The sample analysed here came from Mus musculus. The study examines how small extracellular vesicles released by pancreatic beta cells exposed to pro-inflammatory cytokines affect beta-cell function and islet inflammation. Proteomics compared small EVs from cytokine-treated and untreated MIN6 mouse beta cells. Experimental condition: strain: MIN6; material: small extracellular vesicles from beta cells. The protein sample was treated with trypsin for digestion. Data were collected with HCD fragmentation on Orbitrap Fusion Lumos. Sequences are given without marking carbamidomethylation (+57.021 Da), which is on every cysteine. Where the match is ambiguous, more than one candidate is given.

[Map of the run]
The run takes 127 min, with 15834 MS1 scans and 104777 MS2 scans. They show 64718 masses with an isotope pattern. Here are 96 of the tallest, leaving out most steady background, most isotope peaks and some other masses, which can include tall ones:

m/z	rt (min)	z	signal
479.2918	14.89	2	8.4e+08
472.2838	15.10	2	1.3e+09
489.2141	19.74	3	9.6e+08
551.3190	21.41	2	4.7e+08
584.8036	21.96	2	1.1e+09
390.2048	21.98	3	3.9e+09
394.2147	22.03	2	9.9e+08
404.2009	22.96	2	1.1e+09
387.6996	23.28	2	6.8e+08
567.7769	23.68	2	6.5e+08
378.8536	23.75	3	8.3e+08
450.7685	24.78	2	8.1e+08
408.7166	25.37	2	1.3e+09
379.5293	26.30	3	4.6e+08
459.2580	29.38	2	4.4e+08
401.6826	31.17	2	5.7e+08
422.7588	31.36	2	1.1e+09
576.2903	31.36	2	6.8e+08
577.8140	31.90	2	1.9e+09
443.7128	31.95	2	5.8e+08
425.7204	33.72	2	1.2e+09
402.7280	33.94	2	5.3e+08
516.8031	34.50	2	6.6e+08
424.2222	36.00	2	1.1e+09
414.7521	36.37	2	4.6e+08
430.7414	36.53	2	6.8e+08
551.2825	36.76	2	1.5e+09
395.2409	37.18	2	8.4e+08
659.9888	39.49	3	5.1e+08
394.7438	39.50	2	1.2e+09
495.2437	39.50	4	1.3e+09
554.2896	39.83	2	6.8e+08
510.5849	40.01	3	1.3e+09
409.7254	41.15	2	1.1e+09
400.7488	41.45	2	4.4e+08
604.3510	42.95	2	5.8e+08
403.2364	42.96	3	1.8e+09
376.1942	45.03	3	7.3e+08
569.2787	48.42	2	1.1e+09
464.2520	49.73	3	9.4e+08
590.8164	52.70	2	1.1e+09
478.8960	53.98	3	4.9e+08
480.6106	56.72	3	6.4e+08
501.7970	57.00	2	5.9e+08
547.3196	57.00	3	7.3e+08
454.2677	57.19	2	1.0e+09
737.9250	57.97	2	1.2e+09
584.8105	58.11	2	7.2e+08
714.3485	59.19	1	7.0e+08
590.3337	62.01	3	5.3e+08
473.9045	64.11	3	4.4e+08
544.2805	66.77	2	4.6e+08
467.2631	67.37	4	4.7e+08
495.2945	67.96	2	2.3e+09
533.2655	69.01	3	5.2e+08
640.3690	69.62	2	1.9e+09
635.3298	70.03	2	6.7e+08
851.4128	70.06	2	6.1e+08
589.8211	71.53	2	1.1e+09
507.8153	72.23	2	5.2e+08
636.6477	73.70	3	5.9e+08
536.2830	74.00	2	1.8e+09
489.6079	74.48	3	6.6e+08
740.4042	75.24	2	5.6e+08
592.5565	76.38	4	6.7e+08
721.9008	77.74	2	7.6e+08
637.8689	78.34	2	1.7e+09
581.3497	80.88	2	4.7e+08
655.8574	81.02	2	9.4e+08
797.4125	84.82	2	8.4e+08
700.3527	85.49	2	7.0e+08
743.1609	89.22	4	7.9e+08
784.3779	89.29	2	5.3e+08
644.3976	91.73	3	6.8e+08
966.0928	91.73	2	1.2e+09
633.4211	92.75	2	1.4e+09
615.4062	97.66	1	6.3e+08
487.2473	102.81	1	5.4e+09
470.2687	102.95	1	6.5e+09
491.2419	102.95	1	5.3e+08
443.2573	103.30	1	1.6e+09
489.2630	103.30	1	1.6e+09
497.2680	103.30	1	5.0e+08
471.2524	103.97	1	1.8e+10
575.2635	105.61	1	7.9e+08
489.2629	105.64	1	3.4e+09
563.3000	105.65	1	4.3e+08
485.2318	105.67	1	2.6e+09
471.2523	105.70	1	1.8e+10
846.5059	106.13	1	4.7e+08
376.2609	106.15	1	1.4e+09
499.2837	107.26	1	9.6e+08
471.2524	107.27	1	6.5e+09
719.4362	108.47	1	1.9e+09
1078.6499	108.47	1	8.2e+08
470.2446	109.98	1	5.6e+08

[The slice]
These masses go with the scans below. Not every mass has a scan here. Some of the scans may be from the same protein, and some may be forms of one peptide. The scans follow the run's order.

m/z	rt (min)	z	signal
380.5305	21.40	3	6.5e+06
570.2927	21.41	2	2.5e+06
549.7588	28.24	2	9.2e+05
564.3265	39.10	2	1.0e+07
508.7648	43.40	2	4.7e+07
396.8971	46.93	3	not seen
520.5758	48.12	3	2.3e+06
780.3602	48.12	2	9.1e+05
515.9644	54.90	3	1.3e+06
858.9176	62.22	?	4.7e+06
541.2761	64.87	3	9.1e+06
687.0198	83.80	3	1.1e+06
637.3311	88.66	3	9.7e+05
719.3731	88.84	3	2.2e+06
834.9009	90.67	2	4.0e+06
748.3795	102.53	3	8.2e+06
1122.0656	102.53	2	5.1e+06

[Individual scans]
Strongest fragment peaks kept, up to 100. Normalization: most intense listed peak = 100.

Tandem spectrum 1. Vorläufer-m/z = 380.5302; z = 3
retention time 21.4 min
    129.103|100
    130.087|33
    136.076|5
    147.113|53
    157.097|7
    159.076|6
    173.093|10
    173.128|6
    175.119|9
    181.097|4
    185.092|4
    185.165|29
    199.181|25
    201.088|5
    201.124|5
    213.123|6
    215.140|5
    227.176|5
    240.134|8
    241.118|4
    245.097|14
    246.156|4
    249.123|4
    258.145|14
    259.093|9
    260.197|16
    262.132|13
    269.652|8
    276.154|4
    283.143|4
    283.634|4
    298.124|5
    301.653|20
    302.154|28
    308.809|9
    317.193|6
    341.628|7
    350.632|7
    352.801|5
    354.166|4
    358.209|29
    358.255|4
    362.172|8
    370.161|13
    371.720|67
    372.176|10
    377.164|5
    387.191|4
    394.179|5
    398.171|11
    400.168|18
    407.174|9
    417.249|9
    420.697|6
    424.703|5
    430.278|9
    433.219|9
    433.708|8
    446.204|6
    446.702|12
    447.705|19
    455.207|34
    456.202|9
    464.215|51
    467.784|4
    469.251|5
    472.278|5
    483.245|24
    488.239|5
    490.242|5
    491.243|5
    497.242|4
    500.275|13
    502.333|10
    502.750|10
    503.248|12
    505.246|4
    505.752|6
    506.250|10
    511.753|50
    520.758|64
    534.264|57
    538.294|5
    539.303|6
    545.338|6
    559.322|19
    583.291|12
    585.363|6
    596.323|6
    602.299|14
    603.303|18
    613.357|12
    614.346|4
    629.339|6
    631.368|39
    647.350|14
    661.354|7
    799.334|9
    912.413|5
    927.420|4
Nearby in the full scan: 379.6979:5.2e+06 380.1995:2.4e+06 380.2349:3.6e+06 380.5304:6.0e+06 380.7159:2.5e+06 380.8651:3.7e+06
Matched peaks: 129.103 y1-H2O; 130.087 y1-NH3; 147.113 y1; 185.165 a2; 362.172 b7++; 417.249 y4; 420.697 y8++; 447.705 b9++; 455.207 y9-H2O++; 464.215 y9++; 488.239 b10-H2O++; 497.242 b10++; 511.753 y10-H2O++; 520.758 y10++; 545.338 y5; 927.420 y9
Peptide call: VLSAADKGNVK with a calcium ion in place of two protons (+37.947 Da) (unlocalised) - 90%

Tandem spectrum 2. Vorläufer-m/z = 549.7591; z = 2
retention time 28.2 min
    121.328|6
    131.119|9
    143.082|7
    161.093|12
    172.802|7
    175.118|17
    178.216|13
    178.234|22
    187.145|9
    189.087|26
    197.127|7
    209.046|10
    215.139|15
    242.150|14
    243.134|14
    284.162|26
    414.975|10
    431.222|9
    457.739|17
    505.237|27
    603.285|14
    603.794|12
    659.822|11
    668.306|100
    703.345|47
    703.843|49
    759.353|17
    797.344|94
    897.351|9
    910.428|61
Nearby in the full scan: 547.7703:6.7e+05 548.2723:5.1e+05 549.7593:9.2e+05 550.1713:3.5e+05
Matched peaks: 161.093 a2; 175.118 y1; 187.145 internal-TL-CO; 189.087 b2; 197.127 internal-TL-H2O; 215.139 internal-TL; 243.134 internal-LE; 284.162 b3-H2O; 505.237 y4; 668.306 y5; 797.344 y6; 910.428 y7
Peptide call: STLEYSNER - 99%
Source protein: ATP-binding cassette sub-family C member 8 (Abcc8, B2RUS7)

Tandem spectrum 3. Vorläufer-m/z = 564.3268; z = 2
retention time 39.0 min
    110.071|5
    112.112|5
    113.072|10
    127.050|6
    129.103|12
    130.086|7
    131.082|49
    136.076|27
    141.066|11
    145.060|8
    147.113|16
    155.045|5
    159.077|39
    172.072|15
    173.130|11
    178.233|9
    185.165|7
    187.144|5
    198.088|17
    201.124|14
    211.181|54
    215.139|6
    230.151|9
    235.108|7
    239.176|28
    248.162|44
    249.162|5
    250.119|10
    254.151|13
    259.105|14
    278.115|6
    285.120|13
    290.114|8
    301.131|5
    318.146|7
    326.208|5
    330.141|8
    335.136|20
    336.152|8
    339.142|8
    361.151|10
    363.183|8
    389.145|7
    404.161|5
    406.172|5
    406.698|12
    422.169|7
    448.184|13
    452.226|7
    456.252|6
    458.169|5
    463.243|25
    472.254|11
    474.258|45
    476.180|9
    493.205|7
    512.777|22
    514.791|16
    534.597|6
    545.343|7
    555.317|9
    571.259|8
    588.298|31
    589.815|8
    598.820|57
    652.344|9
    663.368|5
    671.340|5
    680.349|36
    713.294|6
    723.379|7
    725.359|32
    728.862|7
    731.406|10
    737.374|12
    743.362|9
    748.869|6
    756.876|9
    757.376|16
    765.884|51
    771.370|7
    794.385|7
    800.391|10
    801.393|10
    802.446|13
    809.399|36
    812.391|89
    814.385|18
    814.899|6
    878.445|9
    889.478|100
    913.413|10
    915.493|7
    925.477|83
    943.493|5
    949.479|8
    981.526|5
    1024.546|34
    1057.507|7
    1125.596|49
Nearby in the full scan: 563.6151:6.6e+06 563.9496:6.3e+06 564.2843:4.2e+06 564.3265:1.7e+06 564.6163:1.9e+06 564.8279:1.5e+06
Matched peaks: no assignments
Peptide call: none found

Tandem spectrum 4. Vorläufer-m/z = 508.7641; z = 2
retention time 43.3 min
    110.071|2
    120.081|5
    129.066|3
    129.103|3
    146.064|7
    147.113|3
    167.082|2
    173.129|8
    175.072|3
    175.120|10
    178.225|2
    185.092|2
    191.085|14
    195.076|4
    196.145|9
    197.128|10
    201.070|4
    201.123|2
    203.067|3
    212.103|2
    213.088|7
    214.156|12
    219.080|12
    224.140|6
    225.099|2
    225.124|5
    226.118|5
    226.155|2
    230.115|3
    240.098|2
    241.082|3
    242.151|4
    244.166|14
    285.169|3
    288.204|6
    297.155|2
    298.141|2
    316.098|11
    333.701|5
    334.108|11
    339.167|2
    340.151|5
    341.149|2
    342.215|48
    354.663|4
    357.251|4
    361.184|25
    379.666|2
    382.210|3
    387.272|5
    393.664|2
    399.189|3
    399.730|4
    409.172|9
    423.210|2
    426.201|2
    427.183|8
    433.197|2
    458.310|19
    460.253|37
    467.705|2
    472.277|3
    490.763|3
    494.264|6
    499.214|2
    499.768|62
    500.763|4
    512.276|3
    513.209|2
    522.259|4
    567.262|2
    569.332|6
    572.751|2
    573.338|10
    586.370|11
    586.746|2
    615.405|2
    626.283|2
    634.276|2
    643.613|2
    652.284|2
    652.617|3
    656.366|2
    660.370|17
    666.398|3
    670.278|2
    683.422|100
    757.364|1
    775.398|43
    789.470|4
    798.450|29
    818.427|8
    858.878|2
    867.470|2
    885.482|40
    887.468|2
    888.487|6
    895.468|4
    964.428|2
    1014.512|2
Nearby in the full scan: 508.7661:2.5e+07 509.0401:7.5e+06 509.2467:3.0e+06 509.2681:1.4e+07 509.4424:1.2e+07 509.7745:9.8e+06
Matched peaks: 175.072 internal-SD-CO; 175.120 y1; 185.092 internal-DP-CO; 191.085 a2; 201.070 b2-H2O; 203.067 internal-SD; 213.088 internal-DP; 219.080 b2; 226.118 internal-PQ; 288.204 y2; 297.155 internal-PQA; 316.098 b3-H2O; 333.701 y6-NH3++; 334.108 b3; 341.149 internal-DPQ; 342.215 y6++; 387.272 y3; 399.730 y7++; 458.310 y4; 586.370 y5; 666.398 y6-NH3; 683.422 y6; 798.450 y7; 867.470 y8-H2O; 885.482 y8
Peptide call: MSDPQAVLR - 99%

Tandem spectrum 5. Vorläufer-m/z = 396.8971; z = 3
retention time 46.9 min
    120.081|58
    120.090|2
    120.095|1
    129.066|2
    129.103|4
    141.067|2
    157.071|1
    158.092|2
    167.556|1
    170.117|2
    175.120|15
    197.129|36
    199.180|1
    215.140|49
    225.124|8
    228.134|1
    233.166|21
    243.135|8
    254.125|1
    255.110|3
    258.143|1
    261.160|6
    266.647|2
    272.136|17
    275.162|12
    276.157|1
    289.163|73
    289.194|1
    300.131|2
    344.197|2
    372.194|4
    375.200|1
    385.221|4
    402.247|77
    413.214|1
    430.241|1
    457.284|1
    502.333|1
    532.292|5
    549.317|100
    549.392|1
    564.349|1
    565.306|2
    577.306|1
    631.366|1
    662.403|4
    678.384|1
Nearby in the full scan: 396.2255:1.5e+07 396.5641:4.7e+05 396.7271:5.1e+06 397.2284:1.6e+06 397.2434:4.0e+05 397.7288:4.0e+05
Matched peaks: 120.081 imm. F; 158.092 y1-NH3; 175.120 y1; 228.134 internal-NL; 233.166 internal-LF-CO; 261.160 internal-LF; 266.647 y4-NH3++; 275.162 y4++; 385.221 y3-NH3; 402.247 y3; 532.292 y4-NH3; 549.317 y4; 662.403 y5
Peptide call: IGENLLFNLR - 85%
Source protein: Uncharacterized protein C19orf47 homolog (2310022A10Rik, G5E8E3)

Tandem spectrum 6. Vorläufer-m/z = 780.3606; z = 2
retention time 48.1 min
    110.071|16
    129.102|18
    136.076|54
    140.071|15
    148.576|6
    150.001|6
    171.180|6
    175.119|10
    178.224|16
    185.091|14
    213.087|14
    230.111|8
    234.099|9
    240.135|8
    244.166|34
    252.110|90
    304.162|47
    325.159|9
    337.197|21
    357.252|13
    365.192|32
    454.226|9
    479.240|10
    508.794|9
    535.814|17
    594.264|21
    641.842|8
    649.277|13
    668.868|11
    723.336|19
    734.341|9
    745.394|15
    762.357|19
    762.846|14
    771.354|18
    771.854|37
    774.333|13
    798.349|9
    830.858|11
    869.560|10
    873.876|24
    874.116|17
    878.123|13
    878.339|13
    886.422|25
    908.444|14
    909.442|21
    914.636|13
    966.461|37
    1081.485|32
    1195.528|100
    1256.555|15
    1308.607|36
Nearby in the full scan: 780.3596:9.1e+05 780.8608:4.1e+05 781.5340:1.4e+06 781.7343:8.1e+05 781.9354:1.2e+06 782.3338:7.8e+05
Matched peaks: 110.071 imm. H; 175.119 y1; 234.099 b3-H2O; 252.110 b3; 304.162 y2; 337.197 a4; 365.192 b4; 479.240 b5; 594.264 b6; 649.277 y5; 723.336 y12++; 762.357 y6; 771.354 p-H2O++; 771.854 p-NH3++; 798.349 b8; 909.442 y7; 966.461 y8; 1081.485 y9; 1195.528 y10; 1256.555 b12; 1308.607 y11
Peptide call: GGHINDGFLTEDER - 99%
Source protein: Collectrin (Cltrn, Q9ESG4)

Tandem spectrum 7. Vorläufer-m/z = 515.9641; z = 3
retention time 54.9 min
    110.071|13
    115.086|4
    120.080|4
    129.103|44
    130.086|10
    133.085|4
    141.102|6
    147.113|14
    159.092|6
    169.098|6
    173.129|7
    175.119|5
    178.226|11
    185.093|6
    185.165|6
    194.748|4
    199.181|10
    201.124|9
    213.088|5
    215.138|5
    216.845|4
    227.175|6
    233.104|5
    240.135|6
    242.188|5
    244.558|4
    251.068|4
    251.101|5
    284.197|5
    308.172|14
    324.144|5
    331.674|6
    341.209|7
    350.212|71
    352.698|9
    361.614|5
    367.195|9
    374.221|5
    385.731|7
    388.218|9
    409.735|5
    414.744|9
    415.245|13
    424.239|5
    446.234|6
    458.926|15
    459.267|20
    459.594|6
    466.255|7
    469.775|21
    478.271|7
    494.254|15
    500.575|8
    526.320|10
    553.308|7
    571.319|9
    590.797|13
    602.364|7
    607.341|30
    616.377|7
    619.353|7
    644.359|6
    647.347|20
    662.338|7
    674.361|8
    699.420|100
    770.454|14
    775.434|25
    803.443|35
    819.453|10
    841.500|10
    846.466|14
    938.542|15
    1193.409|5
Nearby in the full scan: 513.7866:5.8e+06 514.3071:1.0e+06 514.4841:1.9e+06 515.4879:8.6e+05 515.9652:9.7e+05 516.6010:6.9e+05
Matched peaks: no assignments
Peptide call: unknown

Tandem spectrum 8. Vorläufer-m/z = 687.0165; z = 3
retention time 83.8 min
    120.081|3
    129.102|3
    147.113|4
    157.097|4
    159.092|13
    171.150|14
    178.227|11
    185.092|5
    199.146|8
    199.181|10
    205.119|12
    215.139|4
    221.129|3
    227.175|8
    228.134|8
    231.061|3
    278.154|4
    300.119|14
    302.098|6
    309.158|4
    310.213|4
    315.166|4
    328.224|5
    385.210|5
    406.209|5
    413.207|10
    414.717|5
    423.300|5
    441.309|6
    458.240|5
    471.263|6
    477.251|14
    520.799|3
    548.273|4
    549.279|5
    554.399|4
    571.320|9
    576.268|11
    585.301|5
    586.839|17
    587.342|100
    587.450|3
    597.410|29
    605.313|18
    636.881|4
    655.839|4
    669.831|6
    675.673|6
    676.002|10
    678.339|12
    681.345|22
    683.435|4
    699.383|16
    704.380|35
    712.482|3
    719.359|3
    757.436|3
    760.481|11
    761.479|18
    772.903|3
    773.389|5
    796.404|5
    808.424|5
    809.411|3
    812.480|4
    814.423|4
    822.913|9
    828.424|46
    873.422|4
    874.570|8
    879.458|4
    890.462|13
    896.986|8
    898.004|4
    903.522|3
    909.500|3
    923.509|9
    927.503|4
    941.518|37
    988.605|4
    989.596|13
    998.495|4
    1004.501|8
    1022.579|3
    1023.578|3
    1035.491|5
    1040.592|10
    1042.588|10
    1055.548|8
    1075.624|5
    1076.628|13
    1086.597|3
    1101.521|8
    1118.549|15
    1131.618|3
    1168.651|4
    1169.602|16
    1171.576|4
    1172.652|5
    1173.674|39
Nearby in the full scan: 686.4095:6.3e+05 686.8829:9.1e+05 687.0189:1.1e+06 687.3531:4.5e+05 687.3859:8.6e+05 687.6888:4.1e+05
Matched peaks: 129.102 y1-H2O; 147.113 y1; 159.092 imm. W; 278.154 y2; 406.209 y3; 414.717 b7++; 458.240 b4; 471.263 b8++; 477.251 y4; 571.320 b5; 585.301 b10++; 605.313 y5; 669.831 b11-NH3++; 678.339 b11++; 681.345 p-NH3+++; 699.383 b6; 704.380 y6; 719.359 b12-NH3++; 828.424 b7; 873.422 y7-NH3; 890.462 y7; 923.509 b8-H2O; 941.518 b8; 1004.501 y8; 1055.548 b9; 1101.521 y9-NH3; 1118.549 y9; 1169.602 b10
Peptide call: SRVDLQEINNWVQAQMK - 90%

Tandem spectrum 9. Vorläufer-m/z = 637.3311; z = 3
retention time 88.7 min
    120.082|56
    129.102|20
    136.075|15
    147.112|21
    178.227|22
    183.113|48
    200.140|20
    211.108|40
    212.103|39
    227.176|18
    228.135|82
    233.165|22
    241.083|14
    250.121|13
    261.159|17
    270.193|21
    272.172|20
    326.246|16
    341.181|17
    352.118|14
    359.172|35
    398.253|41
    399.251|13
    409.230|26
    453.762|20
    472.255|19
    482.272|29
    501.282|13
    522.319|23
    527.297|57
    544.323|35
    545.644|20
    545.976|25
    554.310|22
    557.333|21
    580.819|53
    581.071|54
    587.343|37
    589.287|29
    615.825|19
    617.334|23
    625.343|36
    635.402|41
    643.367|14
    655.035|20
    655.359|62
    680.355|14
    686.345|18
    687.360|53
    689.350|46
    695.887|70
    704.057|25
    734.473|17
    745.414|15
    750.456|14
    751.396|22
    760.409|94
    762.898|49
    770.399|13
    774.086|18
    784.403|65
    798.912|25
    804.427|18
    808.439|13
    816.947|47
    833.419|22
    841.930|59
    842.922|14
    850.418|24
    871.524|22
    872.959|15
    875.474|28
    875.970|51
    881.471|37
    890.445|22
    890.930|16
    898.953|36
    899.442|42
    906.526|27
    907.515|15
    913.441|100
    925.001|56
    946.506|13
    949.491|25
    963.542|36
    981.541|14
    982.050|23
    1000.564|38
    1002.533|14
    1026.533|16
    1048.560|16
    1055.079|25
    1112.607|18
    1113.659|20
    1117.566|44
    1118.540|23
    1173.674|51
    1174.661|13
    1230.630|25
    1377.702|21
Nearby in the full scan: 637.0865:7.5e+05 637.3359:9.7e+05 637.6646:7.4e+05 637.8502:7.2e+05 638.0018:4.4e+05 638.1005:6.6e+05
Matched peaks: 120.082 imm. F; 129.102 y1-H2O; 147.112 y1; 200.140 a2; 211.108 b2-NH3; 228.135 b2; 615.825 y10++; 680.355 y11-H2O++; 689.350 y11++; 762.898 y12++; 833.419 y14-NH3++; 841.930 y14++; 890.445 b8-H2O; 898.953 y15++; 1002.533 y8; 1117.566 y9; 1230.630 y10; 1377.702 y11
Peptide call: INSAFFLDDHTLEFLK - 99%
Source protein: Collectrin (Cltrn, Q9ESG4)
Another precursor seems to contribute: RLQEQEELENYIEHVLLHRP, 4+, precursor 637.09. Ions: 270.193 b2; 272.172 y2; 398.253 b3; 409.230 y3; 522.319 y4; 527.297 b4; 635.402 y5; 655.359 b5; 734.473 y6; 784.403 b6; 913.441 b7; 1113.659 y9

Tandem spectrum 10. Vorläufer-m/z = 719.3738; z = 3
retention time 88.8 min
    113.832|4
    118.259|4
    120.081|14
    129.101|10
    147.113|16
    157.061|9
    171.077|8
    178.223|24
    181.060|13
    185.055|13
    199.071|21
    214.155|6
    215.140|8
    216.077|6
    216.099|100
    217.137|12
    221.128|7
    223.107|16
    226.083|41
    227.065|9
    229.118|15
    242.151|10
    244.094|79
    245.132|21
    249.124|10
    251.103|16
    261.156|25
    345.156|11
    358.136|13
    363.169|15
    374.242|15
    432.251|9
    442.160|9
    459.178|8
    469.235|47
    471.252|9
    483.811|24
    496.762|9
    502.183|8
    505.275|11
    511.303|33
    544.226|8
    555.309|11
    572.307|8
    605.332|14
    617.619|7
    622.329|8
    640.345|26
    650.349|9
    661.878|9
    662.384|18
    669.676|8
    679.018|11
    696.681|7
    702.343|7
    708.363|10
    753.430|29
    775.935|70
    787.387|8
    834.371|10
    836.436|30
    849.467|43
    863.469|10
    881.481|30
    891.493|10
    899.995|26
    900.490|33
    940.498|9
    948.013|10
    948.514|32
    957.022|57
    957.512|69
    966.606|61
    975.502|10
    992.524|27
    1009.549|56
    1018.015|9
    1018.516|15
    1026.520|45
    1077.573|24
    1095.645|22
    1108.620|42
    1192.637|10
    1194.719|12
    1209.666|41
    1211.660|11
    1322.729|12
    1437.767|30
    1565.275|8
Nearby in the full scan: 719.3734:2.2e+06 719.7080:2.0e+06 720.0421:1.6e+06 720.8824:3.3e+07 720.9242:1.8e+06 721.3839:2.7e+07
Matched peaks: 120.081 imm. F; 129.101 y1-H2O; 147.113 y1; 214.155 internal-QI-CO; 215.140 internal-LT; 216.099 a2; 221.128 internal-TF-CO; 226.083 b2-H2O; 227.065 b2-NH3; 229.118 internal-LD; 242.151 internal-QI; 244.094 b2; 249.124 internal-TF; 261.156 y2; 345.156 internal-NTF-H2O; 358.136 b3; 363.169 internal-NTF; 374.242 y3; 442.160 b4-NH3; 459.178 b4; 496.762 y8-NH3++; 505.275 y8++; 511.303 y4; 605.332 y10++; 622.329 y5-H2O; 640.345 y5; 661.878 y11++; 753.430 y6; 775.935 y13++; 834.371 b7; 849.467 y14++; 863.469 y7-H2O; 881.481 y7; 891.493 y15-NH3++; 899.995 y15++; 900.490 y15++ iso1; 948.013 y16-H2O++; 948.514 y16-NH3++; 957.022 y16++; 992.524 y8-NH3; 1009.549 y8; 1108.620 y9; 1192.637 y10-NH3; 1209.666 y10; 1322.729 y11; 1437.767 y12
Peptide call: NENTFLDLTVQQIEHLNK - 99%
Source protein: UTP--glucose-1-phosphate uridylyltransferase (Ugp2, Q91ZJ5)

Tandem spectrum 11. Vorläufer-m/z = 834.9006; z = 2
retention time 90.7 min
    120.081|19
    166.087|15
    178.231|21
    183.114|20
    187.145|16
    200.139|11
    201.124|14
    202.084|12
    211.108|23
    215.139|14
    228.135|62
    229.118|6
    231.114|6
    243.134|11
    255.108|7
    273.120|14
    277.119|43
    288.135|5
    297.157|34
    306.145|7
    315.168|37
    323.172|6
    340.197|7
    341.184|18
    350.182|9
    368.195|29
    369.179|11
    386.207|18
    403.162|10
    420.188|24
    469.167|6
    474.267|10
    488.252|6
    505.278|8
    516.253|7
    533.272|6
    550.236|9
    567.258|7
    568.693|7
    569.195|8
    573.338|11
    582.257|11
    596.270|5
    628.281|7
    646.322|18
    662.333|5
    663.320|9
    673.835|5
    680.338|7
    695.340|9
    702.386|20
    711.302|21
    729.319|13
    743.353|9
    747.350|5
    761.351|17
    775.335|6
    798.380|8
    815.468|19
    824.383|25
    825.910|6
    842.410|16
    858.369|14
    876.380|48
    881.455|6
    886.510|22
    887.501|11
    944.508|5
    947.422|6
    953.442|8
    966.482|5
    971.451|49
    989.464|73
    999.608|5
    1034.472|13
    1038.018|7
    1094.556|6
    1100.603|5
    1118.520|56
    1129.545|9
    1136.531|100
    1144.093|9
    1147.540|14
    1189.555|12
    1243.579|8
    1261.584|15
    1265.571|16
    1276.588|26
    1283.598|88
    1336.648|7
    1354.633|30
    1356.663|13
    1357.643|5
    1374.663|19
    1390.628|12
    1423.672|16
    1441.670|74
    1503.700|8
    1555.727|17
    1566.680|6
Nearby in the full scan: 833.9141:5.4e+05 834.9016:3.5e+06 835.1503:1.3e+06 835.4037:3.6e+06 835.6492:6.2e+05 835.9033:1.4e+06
Relative to scan 9, the neutral mass is about 241.18 Da lighter. Shared peaks include that scan's b2. Shifted by that mass: that scan's y8 to 761.351 (y6 here), y9 to 876.380 (y7 here), y10 to 989.464 (y8 here), y11 to 1136.531 (y9 here).
Matched peaks: 120.081 imm. F; 166.087 y1; 187.145 internal-TL-CO; 200.139 a2; 201.124 internal-LD-CO; 202.084 internal-NS; 211.108 b2-NH3; 215.139 internal-TL; 228.135 b2; 229.118 internal-LD; 243.134 internal-LE; 255.108 internal-NSA-H2O; 273.120 internal-NSA; 277.119 y2-H2O; 288.135 internal-SAF-H2O; 297.157 b3-H2O; 306.145 internal-SAF; 315.168 b3; 368.195 b4-H2O; 369.179 b4-NH3; 386.207 b4; 420.188 internal-NSAF; 469.167 internal-DDHT; 505.278 a5; 516.253 b5-NH3; 533.272 b5; 646.322 y5; 662.333 b6-H2O; 663.320 b6-NH3; 680.338 b6; 743.353 b13-H2O++; 761.351 y6; 825.910 p-H2O++; 858.369 y7-H2O; 876.380 y7; 971.451 y8-H2O; 989.464 y8; 1118.520 y9-H2O; 1136.531 y9; 1243.579 b11-H2O; 1261.584 b11; 1265.571 y10-H2O; 1283.598 y10; 1354.633 y11; 1356.663 b12-H2O; 1357.643 b12-NH3; 1374.663 b12; 1423.672 y12-H2O; 1441.670 y12; 1503.700 b13; 1555.727 y13
Peptide call: INSAFFLDDHTLEF - 99%
Source protein: Collectrin (Cltrn, Q9ESG4)

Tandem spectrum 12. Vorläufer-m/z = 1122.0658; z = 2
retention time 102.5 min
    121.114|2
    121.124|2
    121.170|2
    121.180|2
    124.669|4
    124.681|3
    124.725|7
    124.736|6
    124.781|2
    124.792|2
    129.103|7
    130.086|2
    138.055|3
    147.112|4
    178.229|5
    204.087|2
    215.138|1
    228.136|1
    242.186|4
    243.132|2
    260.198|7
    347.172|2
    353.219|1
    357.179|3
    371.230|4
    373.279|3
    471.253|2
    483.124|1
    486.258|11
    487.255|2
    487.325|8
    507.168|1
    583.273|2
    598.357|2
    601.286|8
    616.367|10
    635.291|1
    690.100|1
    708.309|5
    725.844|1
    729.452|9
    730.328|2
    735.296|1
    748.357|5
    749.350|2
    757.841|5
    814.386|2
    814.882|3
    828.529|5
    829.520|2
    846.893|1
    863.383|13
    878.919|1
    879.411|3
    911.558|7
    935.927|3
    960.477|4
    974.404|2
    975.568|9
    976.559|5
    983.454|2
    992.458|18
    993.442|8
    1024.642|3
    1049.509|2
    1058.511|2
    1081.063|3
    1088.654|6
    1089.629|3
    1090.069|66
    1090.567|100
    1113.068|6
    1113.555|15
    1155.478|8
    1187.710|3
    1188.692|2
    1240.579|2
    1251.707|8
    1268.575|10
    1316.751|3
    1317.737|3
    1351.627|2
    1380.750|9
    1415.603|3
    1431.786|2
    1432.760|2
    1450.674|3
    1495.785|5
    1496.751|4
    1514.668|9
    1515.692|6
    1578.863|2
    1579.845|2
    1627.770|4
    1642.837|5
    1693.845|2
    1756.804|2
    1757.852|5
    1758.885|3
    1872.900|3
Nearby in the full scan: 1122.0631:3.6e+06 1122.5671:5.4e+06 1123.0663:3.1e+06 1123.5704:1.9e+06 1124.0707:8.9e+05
Matched peaks: 129.103 y1-H2O; 130.086 y1-NH3; 147.112 y1; 228.136 internal-NI; 242.186 b2; 260.198 y2; 353.219 b3-H2O; 357.179 internal-IEN; 371.230 b3; 373.279 y3; 486.258 b4; 487.325 y4; 583.273 b5-H2O; 598.357 y5-H2O; 601.286 b5; 616.367 y5; 708.309 b11++; 729.452 y6; 748.357 b6; 757.841 b12++; 814.386 b13++; 814.882 b13++ iso1; 828.529 y7; 863.383 b7; 878.919 b14++; 911.558 y8-CH4SO; 935.927 b15++; 974.404 b8-H2O; 975.568 y8; 983.454 b16-H2O++; 992.458 b16++; 1024.642 y9-CH4SO; 1049.509 y17-NH3++; 1088.654 y9; 1090.069 p-CH4SO++; 1090.567 p-CH4SO++ iso1; 1113.068 p-H2O++; 1113.555 p-NH3++; 1155.478 b9; 1187.710 y10-CH4SO; 1240.579 a10; 1251.707 y10; 1268.575 b10; 1316.751 y11-CH4SO; 1380.750 y11; 1415.603 b11; 1431.786 y12-CH4SO; 1450.674 b12-CH4SO; 1495.785 y12; 1514.668 b12; 1627.770 b13; 1642.837 y13; 1756.804 b14; 1757.852 y14; 1872.900 y15
Peptide call: KLEDDFDEYIM(+15.99)VIENIIK - 99%

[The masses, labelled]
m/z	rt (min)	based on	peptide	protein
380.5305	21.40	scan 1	VLSAADKGNVK + a calcium ion in place of two protons (+37.947 Da) (site open)	-
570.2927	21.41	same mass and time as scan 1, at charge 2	VLSAADKGNVK with a calcium ion in place of two protons (+37.947 Da) (unlocalised)	-
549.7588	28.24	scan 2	STLEYSNER	Abcc8
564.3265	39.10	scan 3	unknown	-
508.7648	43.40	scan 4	MSDPQAVLR	-
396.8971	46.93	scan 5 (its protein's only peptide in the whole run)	IGENLLFNLR	Uncharacterized protein C19orf47 homolog (G5E8E3) (rests on one peptide)
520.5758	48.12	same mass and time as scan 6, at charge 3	GGHINDGFLTEDER	Cltrn
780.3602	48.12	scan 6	GGHINDGFLTEDER	Cltrn
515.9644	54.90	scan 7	unknown	-
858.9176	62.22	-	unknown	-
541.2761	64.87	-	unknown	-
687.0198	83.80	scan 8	SRVDLQEINNWVQAQMK	-
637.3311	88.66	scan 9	INSAFFLDDHTLEFLK	Cltrn
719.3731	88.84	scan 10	NENTFLDLTVQQIEHLNK	Ugp2
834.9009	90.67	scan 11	INSAFFLDDHTLEF	Cltrn
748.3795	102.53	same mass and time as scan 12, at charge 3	KLEDDFDEYIM(+15.99)VIENIIK	-
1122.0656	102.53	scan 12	KLEDDFDEYIM(+15.99)VIENIIK	-

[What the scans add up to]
- Scans 6, 9 and 11: 3 peptides of Collectrin (Cltrn, Q9ESG4). These scans cover residues 112-127 and 205-218 of its 222 residues.